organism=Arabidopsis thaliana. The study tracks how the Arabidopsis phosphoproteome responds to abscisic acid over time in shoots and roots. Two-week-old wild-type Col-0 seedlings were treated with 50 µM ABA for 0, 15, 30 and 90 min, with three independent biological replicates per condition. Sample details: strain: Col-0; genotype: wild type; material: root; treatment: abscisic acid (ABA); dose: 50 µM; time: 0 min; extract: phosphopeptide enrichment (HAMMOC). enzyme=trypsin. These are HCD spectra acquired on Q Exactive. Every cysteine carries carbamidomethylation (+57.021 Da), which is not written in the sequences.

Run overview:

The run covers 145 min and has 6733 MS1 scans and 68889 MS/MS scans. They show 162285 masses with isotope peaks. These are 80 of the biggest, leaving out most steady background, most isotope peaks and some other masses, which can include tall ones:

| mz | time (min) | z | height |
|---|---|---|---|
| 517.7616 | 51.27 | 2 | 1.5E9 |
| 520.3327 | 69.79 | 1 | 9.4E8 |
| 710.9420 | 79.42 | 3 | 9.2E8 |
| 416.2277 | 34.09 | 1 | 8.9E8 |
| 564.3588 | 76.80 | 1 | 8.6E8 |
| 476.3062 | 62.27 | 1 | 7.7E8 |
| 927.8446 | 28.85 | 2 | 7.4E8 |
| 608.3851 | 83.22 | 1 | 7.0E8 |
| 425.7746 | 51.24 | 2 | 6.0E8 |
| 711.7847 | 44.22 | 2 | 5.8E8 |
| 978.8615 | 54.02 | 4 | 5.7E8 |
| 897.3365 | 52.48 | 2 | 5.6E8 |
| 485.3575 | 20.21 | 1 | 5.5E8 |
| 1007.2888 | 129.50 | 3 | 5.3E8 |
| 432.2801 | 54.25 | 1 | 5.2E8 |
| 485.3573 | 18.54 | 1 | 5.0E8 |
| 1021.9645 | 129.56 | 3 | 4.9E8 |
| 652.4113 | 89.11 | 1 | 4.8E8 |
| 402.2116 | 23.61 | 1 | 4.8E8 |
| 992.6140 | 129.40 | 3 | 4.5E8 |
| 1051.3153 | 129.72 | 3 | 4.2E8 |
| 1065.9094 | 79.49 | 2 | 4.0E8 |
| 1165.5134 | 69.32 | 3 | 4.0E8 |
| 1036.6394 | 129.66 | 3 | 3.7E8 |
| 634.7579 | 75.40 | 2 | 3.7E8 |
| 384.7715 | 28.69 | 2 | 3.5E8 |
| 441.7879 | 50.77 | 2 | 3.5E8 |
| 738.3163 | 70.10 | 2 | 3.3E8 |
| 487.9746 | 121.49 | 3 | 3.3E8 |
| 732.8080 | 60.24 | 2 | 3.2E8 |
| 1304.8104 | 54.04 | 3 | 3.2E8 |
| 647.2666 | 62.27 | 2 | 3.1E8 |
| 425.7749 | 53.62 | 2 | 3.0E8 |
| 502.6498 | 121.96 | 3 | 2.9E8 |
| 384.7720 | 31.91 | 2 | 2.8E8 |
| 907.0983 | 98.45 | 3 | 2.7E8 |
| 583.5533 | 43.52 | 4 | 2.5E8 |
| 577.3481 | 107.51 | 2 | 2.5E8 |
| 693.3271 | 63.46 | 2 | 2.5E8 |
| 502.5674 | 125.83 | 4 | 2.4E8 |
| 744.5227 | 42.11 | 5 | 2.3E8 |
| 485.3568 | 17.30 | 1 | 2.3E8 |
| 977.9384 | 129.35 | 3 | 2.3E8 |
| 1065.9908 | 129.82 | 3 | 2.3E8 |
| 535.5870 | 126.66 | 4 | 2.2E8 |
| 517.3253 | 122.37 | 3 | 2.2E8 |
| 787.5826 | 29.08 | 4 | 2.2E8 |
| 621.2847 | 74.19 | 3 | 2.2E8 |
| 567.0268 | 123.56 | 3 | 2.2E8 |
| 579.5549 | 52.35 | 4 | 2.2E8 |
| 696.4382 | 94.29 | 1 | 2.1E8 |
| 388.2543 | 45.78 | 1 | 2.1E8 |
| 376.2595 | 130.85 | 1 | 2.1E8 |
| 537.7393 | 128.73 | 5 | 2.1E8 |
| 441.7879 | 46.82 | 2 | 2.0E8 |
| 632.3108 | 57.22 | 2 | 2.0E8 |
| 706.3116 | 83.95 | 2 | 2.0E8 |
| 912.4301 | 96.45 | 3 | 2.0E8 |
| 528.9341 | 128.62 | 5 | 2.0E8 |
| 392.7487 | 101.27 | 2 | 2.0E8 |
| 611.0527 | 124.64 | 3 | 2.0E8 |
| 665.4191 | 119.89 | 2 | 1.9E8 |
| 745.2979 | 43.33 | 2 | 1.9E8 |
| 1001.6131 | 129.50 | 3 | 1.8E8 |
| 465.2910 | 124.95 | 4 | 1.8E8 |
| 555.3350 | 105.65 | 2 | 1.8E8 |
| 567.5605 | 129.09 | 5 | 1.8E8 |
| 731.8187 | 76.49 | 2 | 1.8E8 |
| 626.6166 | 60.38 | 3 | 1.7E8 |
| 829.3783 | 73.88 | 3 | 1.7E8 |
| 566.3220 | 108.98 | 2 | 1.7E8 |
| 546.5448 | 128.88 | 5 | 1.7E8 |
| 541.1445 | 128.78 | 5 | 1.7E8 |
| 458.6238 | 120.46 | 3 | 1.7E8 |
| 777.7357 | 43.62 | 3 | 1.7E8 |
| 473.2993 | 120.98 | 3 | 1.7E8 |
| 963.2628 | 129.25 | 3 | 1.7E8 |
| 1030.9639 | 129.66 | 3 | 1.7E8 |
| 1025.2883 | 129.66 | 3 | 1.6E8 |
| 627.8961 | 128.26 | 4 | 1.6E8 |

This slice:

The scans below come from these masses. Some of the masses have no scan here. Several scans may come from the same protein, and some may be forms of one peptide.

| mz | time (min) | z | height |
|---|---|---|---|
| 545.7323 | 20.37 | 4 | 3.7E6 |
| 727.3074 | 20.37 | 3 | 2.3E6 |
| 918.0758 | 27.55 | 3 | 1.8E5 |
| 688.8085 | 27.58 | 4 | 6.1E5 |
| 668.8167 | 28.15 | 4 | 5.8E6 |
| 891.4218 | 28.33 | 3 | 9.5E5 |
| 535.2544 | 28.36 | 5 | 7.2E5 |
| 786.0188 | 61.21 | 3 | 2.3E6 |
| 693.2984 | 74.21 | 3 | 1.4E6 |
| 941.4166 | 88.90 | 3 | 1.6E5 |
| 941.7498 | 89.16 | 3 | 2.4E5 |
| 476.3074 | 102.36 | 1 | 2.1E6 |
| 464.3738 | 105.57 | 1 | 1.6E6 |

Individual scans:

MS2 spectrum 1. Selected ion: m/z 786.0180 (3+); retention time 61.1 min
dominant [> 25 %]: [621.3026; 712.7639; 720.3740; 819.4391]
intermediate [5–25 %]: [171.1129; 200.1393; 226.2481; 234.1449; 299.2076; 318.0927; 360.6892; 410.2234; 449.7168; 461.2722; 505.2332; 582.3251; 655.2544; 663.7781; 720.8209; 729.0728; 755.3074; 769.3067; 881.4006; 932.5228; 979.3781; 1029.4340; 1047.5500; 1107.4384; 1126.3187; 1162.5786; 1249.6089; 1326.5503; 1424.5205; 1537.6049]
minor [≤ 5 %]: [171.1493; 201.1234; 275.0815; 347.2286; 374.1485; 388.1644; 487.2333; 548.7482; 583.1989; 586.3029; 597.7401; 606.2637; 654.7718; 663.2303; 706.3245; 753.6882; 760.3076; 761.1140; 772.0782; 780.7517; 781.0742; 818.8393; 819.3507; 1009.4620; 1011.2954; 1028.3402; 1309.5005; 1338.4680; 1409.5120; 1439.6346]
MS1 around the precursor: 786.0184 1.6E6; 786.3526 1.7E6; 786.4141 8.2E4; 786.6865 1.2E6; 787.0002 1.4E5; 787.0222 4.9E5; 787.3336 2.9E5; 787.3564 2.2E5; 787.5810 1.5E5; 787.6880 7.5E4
Match: VAKPADDS[+79.9663]DQSDDIVVCNISK
Assignment confidence: 99%
Other contenders: none
Protein: RNA polymerase II transcriptional coactivator KIWI (KIWI, O65154)
Annotation:
y7: 819.4391
y6: 720.3740
y5: 621.3026
b13++: 712.7639
y2: 234.1449
internal-AK: 200.1393
y9: 1047.5500
y8: 932.5228
b13-H3PO4++: 663.7781
b13: 1424.5205
y10: 1162.5786
y11: 1249.6089
y4: 461.2722
b14++: 769.3067
b3: 299.2076
b2: 171.1129
b13-H3PO4: 1326.5503
b12++: 655.2544
internal-SDD: 318.0927
b10-H3PO4++: 505.2332
b10: 1107.4384
y7++: 410.2234
y6++: 360.6892
b6: 582.3251
b14: 1537.6049
b9: 979.3781
b9-H3PO4: 881.4006
b15++: 818.8393
internal-VCN: 374.1485
y3: 347.2286
internal-IS: 201.1234
internal-CN: 275.0815
b10-H3PO4: 1009.4620
internal-CNI: 388.1644
b11-H3PO4++: 548.7482
b14-H3PO4: 1439.6346
internal-VCNI: 487.2333
b12-H3PO4++: 606.2637
b12: 1309.5005
b11++: 597.7401
b14-H2O++: 760.3076

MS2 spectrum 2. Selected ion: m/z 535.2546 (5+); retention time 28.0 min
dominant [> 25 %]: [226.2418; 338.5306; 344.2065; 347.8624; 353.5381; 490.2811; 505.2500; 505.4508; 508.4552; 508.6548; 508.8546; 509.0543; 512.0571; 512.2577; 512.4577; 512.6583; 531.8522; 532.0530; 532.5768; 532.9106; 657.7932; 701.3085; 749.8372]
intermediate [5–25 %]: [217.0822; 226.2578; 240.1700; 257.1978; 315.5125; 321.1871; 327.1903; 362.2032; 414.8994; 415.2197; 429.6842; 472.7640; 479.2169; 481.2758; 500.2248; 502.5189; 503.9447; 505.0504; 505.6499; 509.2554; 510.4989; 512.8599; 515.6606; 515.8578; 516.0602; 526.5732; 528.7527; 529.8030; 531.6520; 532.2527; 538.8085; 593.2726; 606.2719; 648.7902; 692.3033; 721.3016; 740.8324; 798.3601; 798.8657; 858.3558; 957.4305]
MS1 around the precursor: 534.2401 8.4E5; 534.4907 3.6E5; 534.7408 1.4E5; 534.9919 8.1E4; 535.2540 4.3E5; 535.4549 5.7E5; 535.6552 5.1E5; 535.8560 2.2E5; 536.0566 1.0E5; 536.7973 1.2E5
Match: KKPTEKPST[+79.9663]PPSEEVVHDEDSQK
Assignment confidence: 40%
Other contenders: KKPTEKPS[+79.9663]TPPSEEVVHDEDSQK (40%); KKPT[+79.9663]EKPSTPPSEEVVHDEDSQK (20%)
Protein: Phospholipid:diacylglycerol acyltransferase 1 (PDAT1, Q9FNA9)
Annotation (top candidate):
y13++: 749.8372
y12++: 701.3085
p-NH3^5: 531.8522
y14+++ isotope: 532.9106
p-NH3^5 isotope: 532.0530
y14+++: 532.5768
b9-H3PO4++: 490.2811
y11++: 657.7932
y10++: 593.2726
y13+++: 500.2248
p-H3PO4^5: 515.6606
p-H3PO4^5 isotope: 515.8578
y7: 858.3558
y7++: 429.6842
p-NH3^5 2nd isotope: 532.2527
y6: 721.3016
p-H3PO4^5 2nd isotope: 516.0602
y8++: 479.2169
y13-H2O++: 740.8324
y9++: 528.7527
y3: 362.2032
b10-H3PO4++: 538.8085
y11-H2O++: 648.7902
y12-H2O++: 692.3033
y14++ isotope: 798.8657
b2: 257.1978
y14++: 798.3601
y8: 957.4305
p-H2O^5: 531.6520
b2-NH3: 240.1700
y5: 606.2719

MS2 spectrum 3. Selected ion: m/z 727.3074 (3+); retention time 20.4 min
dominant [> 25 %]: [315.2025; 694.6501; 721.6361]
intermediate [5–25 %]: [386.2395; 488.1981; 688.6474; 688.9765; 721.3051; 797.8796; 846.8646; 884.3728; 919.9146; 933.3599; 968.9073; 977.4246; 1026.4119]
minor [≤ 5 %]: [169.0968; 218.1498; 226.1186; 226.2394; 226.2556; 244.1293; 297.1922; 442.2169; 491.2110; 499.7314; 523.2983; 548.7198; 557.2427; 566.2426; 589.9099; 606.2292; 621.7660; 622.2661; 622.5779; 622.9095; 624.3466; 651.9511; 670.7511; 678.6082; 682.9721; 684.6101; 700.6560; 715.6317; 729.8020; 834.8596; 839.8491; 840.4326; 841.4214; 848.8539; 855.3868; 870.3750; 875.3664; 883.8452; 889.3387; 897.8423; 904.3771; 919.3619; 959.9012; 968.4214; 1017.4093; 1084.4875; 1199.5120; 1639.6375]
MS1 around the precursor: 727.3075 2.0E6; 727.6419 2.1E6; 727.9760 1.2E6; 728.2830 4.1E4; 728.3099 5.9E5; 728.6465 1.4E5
Match: KDEDVRAS[+79.9663]DDESETHAPAK
Assignment confidence: 99%
Other contenders: none
Protein: RNA polymerase II transcriptional coactivator KIWI (KIWI, O65154)
Annotation:
p-H3PO4+++: 694.6501
y3: 315.2025
p-NH3+++: 721.6361
y18-H3PO4++: 977.4246
y18++: 1026.4119
p-H2O+++: 721.3051
b16-H3PO4++: 884.3728
y17++: 968.9073
y4: 386.2395
b4: 488.1981
y15++: 846.8646
y15-H3PO4++: 797.8796
b16++: 933.3599
y17-H3PO4++: 919.9146
b15-H3PO4++: 848.8539
b10++: 606.2292
b15++: 897.8423
y6: 624.3466
y2: 218.1498
y10: 1084.4875
y17-H2O++: 959.9012
b18-H3PO4++: 968.4214
b2: 244.1293
b8-H3PO4++: 442.2169
y3-H2O: 297.1922
b9-H3PO4++: 499.7314
b10-H3PO4++: 557.2427
b2-H2O: 226.1186
b9++: 548.7198
b11-H3PO4++ isotope: 622.2661
internal-AP: 169.0968
b11-H3PO4++: 621.7660
b11++: 670.7511
y16++: 904.3771
b18++: 1017.4093
y5: 523.2983
y16-H3PO4++: 855.3868
b13-H3PO4++: 729.8020
y11: 1199.5120
b15-NH3++: 889.3387
y18+++: 684.6101

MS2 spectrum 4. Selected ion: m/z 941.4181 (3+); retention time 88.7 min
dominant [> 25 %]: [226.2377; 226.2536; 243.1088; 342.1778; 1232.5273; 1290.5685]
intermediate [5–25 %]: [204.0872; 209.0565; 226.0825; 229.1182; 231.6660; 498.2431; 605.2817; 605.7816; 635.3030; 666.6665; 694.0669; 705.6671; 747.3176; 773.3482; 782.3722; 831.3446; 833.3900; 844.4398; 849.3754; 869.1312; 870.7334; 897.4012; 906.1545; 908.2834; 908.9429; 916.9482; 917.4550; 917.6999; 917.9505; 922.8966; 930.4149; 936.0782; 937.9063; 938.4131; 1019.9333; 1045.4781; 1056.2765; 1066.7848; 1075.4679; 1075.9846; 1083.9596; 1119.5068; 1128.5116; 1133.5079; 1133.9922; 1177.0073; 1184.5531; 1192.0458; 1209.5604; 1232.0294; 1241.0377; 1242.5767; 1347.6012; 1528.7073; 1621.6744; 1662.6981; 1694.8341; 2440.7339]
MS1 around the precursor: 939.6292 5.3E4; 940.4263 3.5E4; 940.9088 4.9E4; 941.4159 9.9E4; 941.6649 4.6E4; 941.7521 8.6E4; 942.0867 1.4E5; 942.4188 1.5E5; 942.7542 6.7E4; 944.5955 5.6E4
Match: NQVQSVEFQTPTSS[+79.9663]PGSWFHGHER
Assignment confidence: 75%
Other contenders: NQVQSVEFQTPTS[+79.9663]SPGSWFHGHER (10%); NQVQSVEFQTPT[+79.9663]SSPGSWFHGHER (5%)
Protein: Ferric reduction oxidase 4 (FRO4, Q8W110)
Annotation (top candidate):
b2: 243.1088
b3: 342.1778
y21-NH3++: 1232.5273
y22++: 1290.5685
b2-NH3: 226.0825
y20++: 1177.0073
y10: 1209.5604
y18++: 1083.9596
y14++: 831.3446
y21++: 1241.0377
y5: 635.3030
y21-H2O++: 1232.0294
y6: 782.3722
y21-H3PO4++: 1192.0458
y10++: 605.2817
y4: 498.2431

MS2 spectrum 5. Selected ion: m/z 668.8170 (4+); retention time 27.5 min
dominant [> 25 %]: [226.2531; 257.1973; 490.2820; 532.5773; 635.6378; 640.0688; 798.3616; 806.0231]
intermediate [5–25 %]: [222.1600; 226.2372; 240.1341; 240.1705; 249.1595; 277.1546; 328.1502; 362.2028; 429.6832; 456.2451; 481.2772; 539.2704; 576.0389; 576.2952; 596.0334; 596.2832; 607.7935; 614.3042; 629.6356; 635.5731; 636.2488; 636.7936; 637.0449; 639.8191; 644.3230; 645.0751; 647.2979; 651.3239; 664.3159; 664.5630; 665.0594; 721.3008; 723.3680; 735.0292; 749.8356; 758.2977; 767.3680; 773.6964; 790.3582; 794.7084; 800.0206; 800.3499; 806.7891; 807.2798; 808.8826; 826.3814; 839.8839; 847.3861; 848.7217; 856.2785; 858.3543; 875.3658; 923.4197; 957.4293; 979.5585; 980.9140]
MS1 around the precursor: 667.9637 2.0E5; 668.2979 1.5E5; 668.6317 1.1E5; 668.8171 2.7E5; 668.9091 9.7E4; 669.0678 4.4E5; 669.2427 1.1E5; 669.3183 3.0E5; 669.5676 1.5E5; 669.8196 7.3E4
Match: KKPTEKPST[+79.9663]PPSEEVVHDEDSQK
Assignment confidence: 80%
Other contenders: KKPTEKPS[+79.9663]TPPSEEVVHDEDSQK (15%)
Protein: Phospholipid:diacylglycerol acyltransferase 1 (PDAT1, Q9FNA9)
Annotation (top candidate):
y21+++: 806.0231
y14++: 798.3616
b2: 257.1973
b9-H3PO4++: 490.2820
y14+++: 532.5773
y7: 858.3543
y7++: 429.6832
y3: 362.2028
p-H2O++++: 664.3159
y17++: 980.9140
b2-NH3: 240.1705
p-H3PO4++++: 644.3230
y13++: 749.8356
y6: 721.3008
internal-KPTE: 456.2451
y22++++: 636.7936
p-NH3++++: 664.5630
y8: 957.4293
y22++++ isotope: 637.0449
b9-H3PO4: 979.5585
y15-H3PO4++: 839.8839
y22+++: 848.7217
internal-PTE: 328.1502
b14++: 808.8826
b17+++: 651.3239
b9++: 539.2704

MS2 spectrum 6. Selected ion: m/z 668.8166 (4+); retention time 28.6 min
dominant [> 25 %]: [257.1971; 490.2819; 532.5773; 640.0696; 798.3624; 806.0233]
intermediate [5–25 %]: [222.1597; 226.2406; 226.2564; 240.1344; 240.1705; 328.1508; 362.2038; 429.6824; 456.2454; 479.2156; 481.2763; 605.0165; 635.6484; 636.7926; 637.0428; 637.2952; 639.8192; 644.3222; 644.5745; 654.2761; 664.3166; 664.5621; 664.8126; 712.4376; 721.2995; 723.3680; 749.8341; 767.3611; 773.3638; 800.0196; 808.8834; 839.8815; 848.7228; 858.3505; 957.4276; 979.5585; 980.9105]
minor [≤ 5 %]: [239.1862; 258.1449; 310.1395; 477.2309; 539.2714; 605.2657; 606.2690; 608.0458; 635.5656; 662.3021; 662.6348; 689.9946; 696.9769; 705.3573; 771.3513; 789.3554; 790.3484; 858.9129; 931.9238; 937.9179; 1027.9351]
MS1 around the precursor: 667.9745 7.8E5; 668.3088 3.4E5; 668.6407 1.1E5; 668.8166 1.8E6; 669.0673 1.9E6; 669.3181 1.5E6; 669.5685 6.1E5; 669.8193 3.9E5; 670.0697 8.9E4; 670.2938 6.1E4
Match: KKPTEKPST[+79.9663]PPSEEVVHDEDSQK
Assignment confidence: 90%
Other contenders: KKPTEKPS[+79.9663]TPPSEEVVHDEDSQK (10%)
Protein: Phospholipid:diacylglycerol acyltransferase 1 (PDAT1, Q9FNA9)
Annotation (top candidate):
y21+++: 806.0233
y14++: 798.3624
b2: 257.1971
y14+++: 532.5773
b9-H3PO4++: 490.2819
y22++++ isotope: 637.0428
y7: 858.3505
y7++: 429.6824
p-NH3++++: 664.5621
p-NH3++++ isotope: 664.8126
y3: 362.2038
y22++++ 2nd isotope: 637.2952
y22++++: 636.7926
y17++: 980.9105
y6: 721.2995
internal-KPTE: 456.2454
b2-NH3: 240.1705
y15-H3PO4++: 839.8815
y8: 957.4276
y22+++: 848.7228
p-H3PO4++++: 644.3222
y13++: 749.8341
b9-H3PO4: 979.5585
p-H3PO4++++ isotope: 644.5745
b14++: 808.8834
y17+++: 654.2761
internal-PTE: 328.1508
y8++: 479.2156
b6: 712.4376
p-H2O++++: 664.3166
y5: 606.2690
b9++: 539.2714
internal-PTE-H2O: 310.1395
y14-H2O++: 789.3554
b2-H2O: 239.1862
y4: 477.2309
y18+++: 696.9769
y2-NH3: 258.1449
y17-H3PO4++: 931.9238

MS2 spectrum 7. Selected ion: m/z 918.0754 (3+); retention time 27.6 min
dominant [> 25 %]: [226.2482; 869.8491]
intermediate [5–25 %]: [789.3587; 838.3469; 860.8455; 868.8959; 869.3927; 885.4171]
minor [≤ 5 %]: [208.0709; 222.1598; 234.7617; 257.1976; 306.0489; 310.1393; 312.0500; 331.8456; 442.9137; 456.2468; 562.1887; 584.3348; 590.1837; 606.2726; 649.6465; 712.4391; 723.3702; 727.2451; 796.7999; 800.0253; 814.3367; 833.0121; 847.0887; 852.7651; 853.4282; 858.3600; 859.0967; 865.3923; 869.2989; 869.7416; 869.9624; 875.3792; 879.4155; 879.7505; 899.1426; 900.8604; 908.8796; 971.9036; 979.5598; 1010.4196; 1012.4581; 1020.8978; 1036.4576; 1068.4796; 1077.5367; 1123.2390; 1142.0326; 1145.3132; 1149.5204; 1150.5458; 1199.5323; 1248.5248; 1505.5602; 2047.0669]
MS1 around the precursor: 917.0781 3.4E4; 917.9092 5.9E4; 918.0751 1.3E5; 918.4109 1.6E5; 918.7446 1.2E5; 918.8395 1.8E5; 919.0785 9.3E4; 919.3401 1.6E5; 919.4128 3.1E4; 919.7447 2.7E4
Compared with scan 6, this peptide measures about 79.97 Da heavier. Shared peaks include that scan's b2, b6, y5 and y7. Shifted by that mass, divided by the ion's charge: scan 6's y14++ to 838.3469, y17++ to 1020.8978, y22+++ to 875.3792.
Match: KKPTEKPST[+79.9663]PPS[+79.9663]EEVVHDEDSQK
Assignment confidence: 60%
Other contenders: KKPTEKPS[+79.9663]TPPS[+79.9663]EEVVHDEDSQK (30%)
Protein: Phospholipid:diacylglycerol acyltransferase 1 (PDAT1, Q9FNA9)
Annotation (top candidate):
p-H3PO4+++: 885.4171
y14++: 838.3469
y14-H3PO4++: 789.3587
b9-H3PO4: 979.5598
y21-H3PO4++: 1199.5323
y22+++: 875.3792
b2: 257.1976
b6: 712.4391
b9: 1077.5367
y17++: 1020.8978
y21++: 1248.5248
y7: 858.3600
y17-H3PO4++: 971.9036
y5: 606.2726

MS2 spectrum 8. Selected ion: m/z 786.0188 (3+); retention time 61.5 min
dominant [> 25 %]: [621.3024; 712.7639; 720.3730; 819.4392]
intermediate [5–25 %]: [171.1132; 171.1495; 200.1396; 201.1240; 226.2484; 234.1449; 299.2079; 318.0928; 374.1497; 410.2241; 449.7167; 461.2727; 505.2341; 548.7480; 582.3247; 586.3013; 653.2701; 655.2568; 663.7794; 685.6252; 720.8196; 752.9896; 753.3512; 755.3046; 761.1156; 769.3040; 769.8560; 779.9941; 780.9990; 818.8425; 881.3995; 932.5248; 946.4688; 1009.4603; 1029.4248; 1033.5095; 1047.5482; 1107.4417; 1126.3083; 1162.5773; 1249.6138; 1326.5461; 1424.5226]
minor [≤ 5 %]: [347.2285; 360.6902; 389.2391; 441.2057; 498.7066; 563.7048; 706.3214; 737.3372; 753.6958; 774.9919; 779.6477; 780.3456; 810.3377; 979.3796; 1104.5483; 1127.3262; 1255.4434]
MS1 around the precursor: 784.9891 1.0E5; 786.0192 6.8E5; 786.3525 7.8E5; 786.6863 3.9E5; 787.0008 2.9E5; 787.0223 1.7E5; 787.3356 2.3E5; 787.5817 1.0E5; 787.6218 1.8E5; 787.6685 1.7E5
Same precursor as scan 1 and at about the same time. Recurring here: that scan's y6, y6++, y7, y7++, y8, y9, y10 and y11.
Match: VAKPADDS[+79.9663]DQSDDIVVCNISK
Assignment confidence: 99%
Other contenders: none
Protein: RNA polymerase II transcriptional coactivator KIWI (KIWI, O65154)
Annotation:
y7: 819.4392
y6: 720.3730
y5: 621.3024
b13++: 712.7639
y2: 234.1449
b13-H3PO4++: 663.7794
y8: 932.5248
y9: 1047.5482
b13: 1424.5226
internal-AK: 200.1396
y10: 1162.5773
y4: 461.2727
b3: 299.2079
b13-H3PO4: 1326.5461
y11: 1249.6138
b2: 171.1132
b14++: 769.3040
internal-SDD: 318.0928
b9-H3PO4: 881.3995
b10: 1107.4417
y18++: 1029.4248
b12++: 655.2568
b15++: 818.8425
y7++: 410.2241
b10-H3PO4++: 505.2341
b10-H3PO4: 1009.4603
internal-VCN: 374.1497
b11-H3PO4++: 548.7480
internal-IS: 201.1240
b6: 582.3247
b15-H3PO4++: 769.8560
b9: 979.3796
p-NH3+++: 780.3456
y3: 347.2285
y6++: 360.6902
b9-H3PO4++: 441.2057

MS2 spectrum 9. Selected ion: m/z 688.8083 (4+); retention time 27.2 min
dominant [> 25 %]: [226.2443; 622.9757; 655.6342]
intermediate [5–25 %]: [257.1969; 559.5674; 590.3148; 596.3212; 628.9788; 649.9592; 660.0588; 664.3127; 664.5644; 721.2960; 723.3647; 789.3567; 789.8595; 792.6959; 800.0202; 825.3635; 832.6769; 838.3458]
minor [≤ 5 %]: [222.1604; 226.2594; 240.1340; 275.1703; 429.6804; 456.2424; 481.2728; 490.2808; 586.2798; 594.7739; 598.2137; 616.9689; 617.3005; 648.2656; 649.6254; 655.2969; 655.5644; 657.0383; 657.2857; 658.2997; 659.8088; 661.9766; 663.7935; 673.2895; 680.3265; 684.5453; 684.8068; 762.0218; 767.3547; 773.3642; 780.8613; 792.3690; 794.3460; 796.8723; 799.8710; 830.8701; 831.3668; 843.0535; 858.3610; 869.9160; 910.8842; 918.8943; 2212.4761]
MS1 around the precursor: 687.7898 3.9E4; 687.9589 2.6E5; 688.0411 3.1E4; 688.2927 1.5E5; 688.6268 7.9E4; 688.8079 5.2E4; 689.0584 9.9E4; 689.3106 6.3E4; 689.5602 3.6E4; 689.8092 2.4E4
Compared with scan 6, this peptide measures about 79.97 Da heavier. Shared peaks include scan 6's b2, y6, y7 and y7++. Shifted by that mass, divided by the ion's charge: scan 6's y14++ to 838.3458, y21+++ to 832.6769.
Match: KKPTEKPST[+79.9663]PPS[+79.9663]EEVVHDEDSQK
Assignment confidence: 55%
Other contenders: KKPTEKPS[+79.9663]TPPS[+79.9663]EEVVHDEDSQK (20%); KKPT[+79.9663]EKPSTPPS[+79.9663]EEVVHDEDSQK (15%)
Protein: Phospholipid:diacylglycerol acyltransferase 1 (PDAT1, Q9FNA9)
Annotation (top candidate):
p-H3PO4++++: 664.3127
p-H3PO4++++ isotope: 664.5644
y21+++: 832.6769
y14-H3PO4++ isotope: 789.8595
b2: 257.1969
y14++: 838.3458
y14-H3PO4++: 789.3567
y6: 721.2960
b9-H3PO4++: 490.2808
y7: 858.3610
p-NH3++++: 684.5453
y2: 275.1703
b14-H3PO4++: 799.8710
y7++: 429.6804

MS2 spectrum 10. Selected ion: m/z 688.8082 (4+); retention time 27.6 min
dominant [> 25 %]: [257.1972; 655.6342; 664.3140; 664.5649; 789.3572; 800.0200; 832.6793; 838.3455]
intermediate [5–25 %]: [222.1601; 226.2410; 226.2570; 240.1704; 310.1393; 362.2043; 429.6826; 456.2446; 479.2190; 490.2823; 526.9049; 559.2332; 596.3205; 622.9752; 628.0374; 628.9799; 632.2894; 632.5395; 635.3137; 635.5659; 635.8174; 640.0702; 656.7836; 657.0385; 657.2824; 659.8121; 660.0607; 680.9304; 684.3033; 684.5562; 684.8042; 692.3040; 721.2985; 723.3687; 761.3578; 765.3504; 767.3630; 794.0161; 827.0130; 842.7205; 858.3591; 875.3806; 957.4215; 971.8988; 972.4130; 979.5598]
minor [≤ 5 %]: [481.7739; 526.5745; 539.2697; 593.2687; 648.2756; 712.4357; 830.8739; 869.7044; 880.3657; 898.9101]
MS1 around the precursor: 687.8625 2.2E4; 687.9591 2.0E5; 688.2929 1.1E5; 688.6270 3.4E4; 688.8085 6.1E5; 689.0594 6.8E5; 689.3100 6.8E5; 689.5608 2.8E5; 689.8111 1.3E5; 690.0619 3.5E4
Against scan 6, the neutral mass is about 79.97 Da heavier. Recurring here: that scan's b6, b9++, y3, y6, y7, y7++, y8 and y8++. Moved by the same mass, divided by the ion's charge: that scan's y14++ to 838.3455, y14+++ to 559.2332, y17+++ to 680.9304, y21+++ to 832.6793, y22+++ to 875.3806.
Match: KKPTEKPST[+79.9663]PPS[+79.9663]EEVVHDEDSQK
Assignment confidence: 55%
Other contenders: KKPTEKPS[+79.9663]TPPS[+79.9663]EEVVHDEDSQK (30%)
Protein: Phospholipid:diacylglycerol acyltransferase 1 (PDAT1, Q9FNA9)
Annotation (top candidate):
p-H3PO4++++ isotope: 664.5649
p-H3PO4++++: 664.3140
y21+++: 832.6793
b2: 257.1972
y14-H3PO4++: 789.3572
y14++: 838.3455
y14+++: 559.2332
b9-H3PO4++: 490.2823
y7: 858.3591
p-NH3++++ isotope: 684.8042
y22++++ isotope: 657.0385
p-NH3++++: 684.5562
y7++: 429.6826
y6: 721.2985
b2-NH3: 240.1704
internal-KPTE: 456.2446
y3: 362.2043
y17+++: 680.9304
y12-H3PO4++: 692.3040
b16+++: 632.2894
b9-H3PO4: 979.5598
y22++++: 656.7836
y8: 957.4215
y17-H3PO4++: 971.8988
p-H2O++++: 684.3033
y22+++: 875.3806
y8++: 479.2190
b6: 712.4357
b9++: 539.2697
y10++: 593.2687

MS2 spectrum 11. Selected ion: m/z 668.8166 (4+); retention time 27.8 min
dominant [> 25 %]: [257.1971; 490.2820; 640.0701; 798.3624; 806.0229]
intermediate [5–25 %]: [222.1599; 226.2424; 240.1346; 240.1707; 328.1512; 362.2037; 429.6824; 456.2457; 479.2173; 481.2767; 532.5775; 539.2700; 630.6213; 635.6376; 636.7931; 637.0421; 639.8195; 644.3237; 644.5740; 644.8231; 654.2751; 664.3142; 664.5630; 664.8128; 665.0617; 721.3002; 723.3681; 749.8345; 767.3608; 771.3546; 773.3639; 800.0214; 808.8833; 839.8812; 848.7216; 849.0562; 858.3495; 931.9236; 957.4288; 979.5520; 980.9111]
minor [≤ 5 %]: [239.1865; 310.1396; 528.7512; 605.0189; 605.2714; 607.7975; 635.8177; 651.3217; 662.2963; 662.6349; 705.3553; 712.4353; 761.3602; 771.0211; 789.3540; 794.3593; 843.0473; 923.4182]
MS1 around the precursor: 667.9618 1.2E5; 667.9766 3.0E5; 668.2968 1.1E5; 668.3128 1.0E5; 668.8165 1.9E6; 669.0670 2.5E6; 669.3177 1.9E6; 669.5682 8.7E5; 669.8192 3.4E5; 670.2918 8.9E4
The same precursor as scan 6. The peaks in common include scan 6's y13++, y14++, y14+++, y17++, y17+++, y21+++, y22+++ and y22++++.
Match: KKPTEKPST[+79.9663]PPSEEVVHDEDSQK
Assignment confidence: 85%
Other contenders: KKPTEKPS[+79.9663]TPPSEEVVHDEDSQK (10%)
Protein: Phospholipid:diacylglycerol acyltransferase 1 (PDAT1, Q9FNA9)
Annotation (top candidate):
y21+++: 806.0229
y14++: 798.3624
b2: 257.1971
b9-H3PO4++: 490.2820
y14+++: 532.5775
y22++++: 636.7931
y7++: 429.6824
y22++++ isotope: 637.0421
y22+++ isotope: 849.0562
p-NH3++++ 2nd isotope: 665.0617
p-NH3++++ isotope: 664.8128
y6: 721.3002
p-NH3++++: 664.5630
y3: 362.2037
b2-NH3: 240.1707
internal-KPTE: 456.2457
y13++: 749.8345
y17++: 980.9111
y15-H3PO4++: 839.8812
p-H3PO4++++ isotope: 644.5740
y8: 957.4288
y22+++: 848.7216
b9-H3PO4: 979.5520
p-H2O++++: 664.3142
p-H3PO4++++ 2nd isotope: 644.8231
p-H3PO4++++: 644.3237
y8++: 479.2173
b20+++ isotope: 771.3546
b14++: 808.8833
y17-H3PO4++: 931.9236
b9++: 539.2700
y17+++: 654.2751
internal-PTE: 328.1512
b6: 712.4353
b17+++: 651.3217
internal-PTE-H2O: 310.1396
y9++: 528.7512
y14-H2O++: 789.3540
b20+++: 771.0211
b2-H2O: 239.1865

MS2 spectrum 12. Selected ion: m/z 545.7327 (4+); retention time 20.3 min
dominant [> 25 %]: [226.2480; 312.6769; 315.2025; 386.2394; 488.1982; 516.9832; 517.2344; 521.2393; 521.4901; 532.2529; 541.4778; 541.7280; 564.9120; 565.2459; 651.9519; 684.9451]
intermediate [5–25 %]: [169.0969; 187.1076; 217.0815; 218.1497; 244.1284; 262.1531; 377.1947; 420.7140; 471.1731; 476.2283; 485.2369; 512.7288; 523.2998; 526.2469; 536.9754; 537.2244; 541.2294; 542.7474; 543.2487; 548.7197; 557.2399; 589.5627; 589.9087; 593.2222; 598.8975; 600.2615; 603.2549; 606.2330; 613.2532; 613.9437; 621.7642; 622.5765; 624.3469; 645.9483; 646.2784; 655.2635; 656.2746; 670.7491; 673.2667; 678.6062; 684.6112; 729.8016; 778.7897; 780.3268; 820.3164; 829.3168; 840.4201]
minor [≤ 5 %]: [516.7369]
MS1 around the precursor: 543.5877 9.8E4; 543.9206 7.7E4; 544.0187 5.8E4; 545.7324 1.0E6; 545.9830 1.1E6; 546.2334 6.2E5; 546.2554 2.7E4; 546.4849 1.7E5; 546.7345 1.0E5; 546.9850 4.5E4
The same neutral mass as scan 3, at another charge and at about the same time. The peaks in common include that scan's b10++, b11++, y2, y3, y4, y5, y6 and y18+++.
Match: KDEDVRAS[+79.9663]DDESETHAPAK
Assignment confidence: 99%
Other contenders: none
Protein: RNA polymerase II transcriptional coactivator KIWI (KIWI, O65154)
Annotation:
p-NH3++++ isotope: 541.7280
p-NH3++++: 541.4778
p-H3PO4++++ isotope: 521.4901
p-H3PO4++++: 521.2393
y15+++ isotope: 565.2459
y15+++: 564.9120
y18+++ isotope: 684.9451
b4: 488.1982
y3: 315.2025
y4: 386.2394
y6++: 312.6769
y18+++: 684.6112
b18+++: 678.6062
y5++: 262.1531
b16+++: 622.5765
y6: 624.3469
p-H2O++++: 541.2294
y5: 523.2998
y8++: 420.7140
b10++: 606.2330
b4-NH3: 471.1731
b15+++: 598.8975
b11++: 670.7491
b14-H2O++: 820.3164
b9++: 548.7197
b10-H3PO4++: 557.2399
b11-H3PO4++: 621.7642
b13-H3PO4++: 729.8016
internal-ES: 217.0815
b14-H3PO4++: 780.3268
b13++: 778.7897
y11++: 600.2615
y2: 218.1497
b2: 244.1284
y16+++: 603.2549
y8: 840.4201
y10++ isotope: 543.2487
y9++: 485.2369
b14++: 829.3168
y7++: 377.1947
y9-H2O++: 476.2283
internal-AP: 169.0969
y10++: 542.7474

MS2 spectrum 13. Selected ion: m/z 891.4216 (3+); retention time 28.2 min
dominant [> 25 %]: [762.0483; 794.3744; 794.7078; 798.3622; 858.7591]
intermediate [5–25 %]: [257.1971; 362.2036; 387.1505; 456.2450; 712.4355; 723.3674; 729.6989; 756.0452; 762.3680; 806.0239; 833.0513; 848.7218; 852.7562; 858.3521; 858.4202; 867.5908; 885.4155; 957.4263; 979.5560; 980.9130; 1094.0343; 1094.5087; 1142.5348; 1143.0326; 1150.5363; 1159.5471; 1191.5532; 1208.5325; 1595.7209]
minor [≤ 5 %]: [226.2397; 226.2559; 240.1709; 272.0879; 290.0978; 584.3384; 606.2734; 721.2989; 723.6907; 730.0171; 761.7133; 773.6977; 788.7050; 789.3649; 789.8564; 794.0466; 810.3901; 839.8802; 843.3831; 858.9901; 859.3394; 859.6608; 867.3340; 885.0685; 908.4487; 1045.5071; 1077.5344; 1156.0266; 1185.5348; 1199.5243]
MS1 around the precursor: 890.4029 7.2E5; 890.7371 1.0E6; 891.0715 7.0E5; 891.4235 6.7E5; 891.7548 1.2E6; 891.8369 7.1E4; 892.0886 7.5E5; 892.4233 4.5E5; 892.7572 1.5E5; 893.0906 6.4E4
The same neutral mass as scan 6, in a different charge state and at about the same time. Recurring here: that scan's y5, y6, y7, y8, y14++, y17++, y21+++ and y22+++.
Match: KKPTEKPST[+79.9663]PPSEEVVHDEDSQK
Assignment confidence: 95%
Other contenders: none
Protein: Phospholipid:diacylglycerol acyltransferase 1 (PDAT1, Q9FNA9)
Annotation:
y14++: 798.3622
p-H3PO4+++: 858.7591
y21++: 1208.5325
b9-H3PO4: 979.5560
b2: 257.1971
y21+++: 806.0239
y21-H3PO4++: 1159.5471
p-H2O+++: 885.4155
y14: 1595.7209
y17++: 980.9130
y8: 957.4263
y3: 362.2036
y22+++: 848.7218
b6: 712.4355
internal-KPTE: 456.2450
y7: 858.3521
b15++: 858.4202
y6: 721.2989
y15-H3PO4++: 839.8802
b2-NH3: 240.1709
b9: 1077.5344
b5: 584.3384
y5: 606.2734
b20++: 1156.0266
y14-NH3++: 789.8564
y10: 1185.5348
y14-H2O++: 789.3649

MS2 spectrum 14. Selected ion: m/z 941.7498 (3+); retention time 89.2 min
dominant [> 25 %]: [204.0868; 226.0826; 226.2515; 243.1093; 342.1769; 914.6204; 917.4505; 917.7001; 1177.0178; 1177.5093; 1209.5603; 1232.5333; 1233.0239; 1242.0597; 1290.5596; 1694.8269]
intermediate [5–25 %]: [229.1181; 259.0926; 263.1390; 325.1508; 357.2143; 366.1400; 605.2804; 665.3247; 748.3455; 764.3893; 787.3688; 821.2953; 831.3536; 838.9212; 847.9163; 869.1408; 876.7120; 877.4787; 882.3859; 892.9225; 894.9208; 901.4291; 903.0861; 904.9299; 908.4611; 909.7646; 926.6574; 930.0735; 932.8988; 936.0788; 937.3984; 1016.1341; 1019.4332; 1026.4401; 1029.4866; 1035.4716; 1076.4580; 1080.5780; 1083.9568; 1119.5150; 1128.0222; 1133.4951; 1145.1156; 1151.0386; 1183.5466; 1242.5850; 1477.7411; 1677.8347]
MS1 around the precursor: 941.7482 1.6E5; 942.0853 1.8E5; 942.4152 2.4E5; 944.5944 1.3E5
Match: NQVQSVEFQTPTSS[+79.9663]PGSWFHGHER isolated at M+1
Assignment confidence: 65%
Other contenders: NQVQSVEFQTPTS[+79.9663]SPGSWFHGHER isolated at M+1 (15%); NQVQSVEFQTPT[+79.9663]SSPGSWFHGHER isolated at M+1 (5%)
Protein: Ferric reduction oxidase 4 (FRO4, Q8W110)
Annotation (top candidate):
b2: 243.1093
b3: 342.1769
y20++ isotope: 1177.5093
y22++: 1290.5596
y21-NH3++: 1232.5333
b2-NH3: 226.0826
y10: 1209.5603
y20++: 1177.0178
y18++: 1083.9568
y14++: 831.3536
y20-H3PO4++: 1128.0222
y10++: 605.2804
y16-NH3++: 937.3984
y19++: 1133.4951
y17++: 1019.4332
b3-NH3: 325.1508

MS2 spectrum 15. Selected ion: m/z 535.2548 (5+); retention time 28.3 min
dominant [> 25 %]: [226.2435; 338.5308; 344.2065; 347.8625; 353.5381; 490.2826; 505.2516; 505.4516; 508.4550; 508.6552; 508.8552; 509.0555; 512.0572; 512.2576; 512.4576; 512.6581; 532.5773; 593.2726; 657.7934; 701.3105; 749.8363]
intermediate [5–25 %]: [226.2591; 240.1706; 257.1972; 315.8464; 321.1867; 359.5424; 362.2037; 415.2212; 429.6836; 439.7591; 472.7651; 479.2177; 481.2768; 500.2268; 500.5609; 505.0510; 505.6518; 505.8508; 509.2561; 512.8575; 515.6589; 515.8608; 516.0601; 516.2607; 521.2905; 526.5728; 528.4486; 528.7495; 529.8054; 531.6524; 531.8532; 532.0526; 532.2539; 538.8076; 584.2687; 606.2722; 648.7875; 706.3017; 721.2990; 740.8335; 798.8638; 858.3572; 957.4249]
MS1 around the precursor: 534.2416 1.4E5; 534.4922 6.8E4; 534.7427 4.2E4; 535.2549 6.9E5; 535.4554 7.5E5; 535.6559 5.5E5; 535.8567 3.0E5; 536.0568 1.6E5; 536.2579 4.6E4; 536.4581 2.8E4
Same neutral mass as scan 6, in a different charge state and at about the same time. A modification may sit on another residue here, which would move the fragments between the two sites. Shared peaks include scan 6's y5, y6, y7, y7++, y8, y8++, y13++ and y14+++.
Match: KKPTEKPS[+79.9663]TPPSEEVVHDEDSQK
Assignment confidence: 55%
Other contenders: KKPTEKPST[+79.9663]PPSEEVVHDEDSQK (20%); KKPT[+79.9663]EKPSTPPSEEVVHDEDSQK (20%)
Protein: Phospholipid:diacylglycerol acyltransferase 1 (PDAT1, Q9FNA9)
Annotation (top candidate):
y13++: 749.8363
y12++: 701.3105
y11++: 657.7934
y14+++: 532.5773
b9-H3PO4++: 490.2826
y10++: 593.2726
p-NH3^5: 531.8532
y7: 858.3572
p-H3PO4^5 isotope: 515.8608
p-NH3^5 isotope: 532.0526
p-H3PO4^5: 515.6589
p-H2O^5: 531.6524
y8++: 479.2177
y13-H2O++: 740.8335
p-H3PO4^5 2nd isotope: 516.0601
b10-H3PO4++: 538.8076
y13+++ isotope: 500.5609
y7++: 429.6836
y3: 362.2037
y13+++: 500.2268
y9++: 528.7495
y6: 721.2990
y10-H2O++: 584.2687
y8: 957.4249
p-H3PO4^5 3rd isotope: 516.2607
p-NH3^5 2nd isotope: 532.2539
b2-NH3: 240.1706
y11-H2O++: 648.7875
b2: 257.1972
y5: 606.2722
b8-H3PO4++: 439.7591

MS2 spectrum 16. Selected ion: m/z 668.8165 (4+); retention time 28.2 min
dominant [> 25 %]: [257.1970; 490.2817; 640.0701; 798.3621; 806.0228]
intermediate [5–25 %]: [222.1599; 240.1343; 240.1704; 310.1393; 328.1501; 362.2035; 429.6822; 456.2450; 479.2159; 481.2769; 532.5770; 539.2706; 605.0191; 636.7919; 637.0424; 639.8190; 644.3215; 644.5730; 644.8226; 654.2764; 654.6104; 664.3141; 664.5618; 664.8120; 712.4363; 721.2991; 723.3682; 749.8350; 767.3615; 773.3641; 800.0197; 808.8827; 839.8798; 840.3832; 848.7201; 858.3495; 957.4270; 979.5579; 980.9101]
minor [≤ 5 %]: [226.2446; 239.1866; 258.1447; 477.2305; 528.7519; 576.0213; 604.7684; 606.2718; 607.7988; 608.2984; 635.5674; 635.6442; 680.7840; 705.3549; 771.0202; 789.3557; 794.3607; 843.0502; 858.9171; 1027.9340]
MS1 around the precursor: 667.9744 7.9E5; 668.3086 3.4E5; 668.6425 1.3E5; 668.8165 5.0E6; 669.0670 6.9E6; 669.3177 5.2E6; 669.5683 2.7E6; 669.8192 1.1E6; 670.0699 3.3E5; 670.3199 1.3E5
The same precursor as scan 6 and at about the same time. The peaks in common include that scan's y13++, y14++, y14+++, y17++, y17+++, y21+++, y22+++ and y22++++.
Match: KKPTEKPST[+79.9663]PPSEEVVHDEDSQK
Assignment confidence: 85%
Other contenders: KKPTEKPS[+79.9663]TPPSEEVVHDEDSQK (10%)
Protein: Phospholipid:diacylglycerol acyltransferase 1 (PDAT1, Q9FNA9)
Annotation (top candidate):
y21+++: 806.0228
y14++: 798.3621
b2: 257.1970
b9-H3PO4++: 490.2817
y14+++: 532.5770
y22++++ isotope: 637.0424
y7++: 429.6822
y22++++: 636.7919
p-NH3++++: 664.5618
p-NH3++++ isotope: 664.8120
y3: 362.2035
y6: 721.2991
internal-KPTE: 456.2450
y17++: 980.9101
b2-NH3: 240.1704
p-H3PO4++++ isotope: 644.5730
y13++: 749.8350
y15-H3PO4++ isotope: 840.3832
y8: 957.4270
y22+++: 848.7201
y17+++ isotope: 654.6104
p-H3PO4++++ 2nd isotope: 644.8226
y15-H3PO4++: 839.8798
b9-H3PO4: 979.5579
p-H3PO4++++: 644.3215
internal-PTE: 328.1501
p-H2O++++: 664.3141
b9++: 539.2706
y17+++: 654.2764
y21++++ isotope: 605.0191
b14++: 808.8827
y8++: 479.2159
internal-PTE-H2O: 310.1393
b6: 712.4363
y5: 606.2718
y9++: 528.7519
y21++++: 604.7684
b20+++: 771.0202
b2-H2O: 239.1866
y14-H2O++: 789.3557
y4: 477.2305
y2-NH3: 258.1447

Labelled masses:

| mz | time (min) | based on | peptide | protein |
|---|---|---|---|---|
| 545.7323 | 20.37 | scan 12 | KDEDVRAS[+79.9663]DDESETHAPAK | KIWI |
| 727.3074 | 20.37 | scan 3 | KDEDVRAS[+79.9663]DDESETHAPAK | KIWI |
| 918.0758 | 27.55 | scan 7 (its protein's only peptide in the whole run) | KKPTEKPST[+79.9663]PPS[+79.9663]EEVVHDEDSQK (site uncertain) | PDAT1 (rests on one peptide) |
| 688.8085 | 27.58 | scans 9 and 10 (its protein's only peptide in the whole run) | KKPTEKPST[+79.9663]PPS[+79.9663]EEVVHDEDSQK (site uncertain) | PDAT1 (rests on one peptide) |
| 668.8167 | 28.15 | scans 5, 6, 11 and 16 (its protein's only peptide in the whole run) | KKPTEKPST[+79.9663]PPSEEVVHDEDSQK (site uncertain) | PDAT1 (rests on one peptide) |
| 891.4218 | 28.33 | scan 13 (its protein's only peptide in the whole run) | KKPTEKPST[+79.9663]PPSEEVVHDEDSQK | PDAT1 (rests on one peptide) |
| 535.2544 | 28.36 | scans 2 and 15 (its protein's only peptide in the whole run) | KKPTEKPS[+79.9663]TPPSEEVVHDEDSQK (site uncertain) | PDAT1 (rests on one peptide) |
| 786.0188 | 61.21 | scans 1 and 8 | VAKPADDS[+79.9663]DQSDDIVVCNISK | KIWI |
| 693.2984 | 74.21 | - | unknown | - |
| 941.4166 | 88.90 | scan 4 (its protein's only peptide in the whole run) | NQVQSVEFQTPTSS[+79.9663]PGSWFHGHER (site uncertain) | FRO4 (rests on one peptide) |
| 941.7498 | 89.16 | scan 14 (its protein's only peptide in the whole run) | NQVQSVEFQTPTSS[+79.9663]PGSWFHGHER isolated at M+1 (site uncertain) | FRO4 (rests on one peptide) |
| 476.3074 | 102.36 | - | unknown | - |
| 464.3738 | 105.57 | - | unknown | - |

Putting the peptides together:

- Scans 1, 3, 8 and 12: 2 peptides of RNA polymerase II transcriptional coactivator KIWI (KIWI, O65154). These scans cover residues 8-26 and 28-48 of its 107 residues.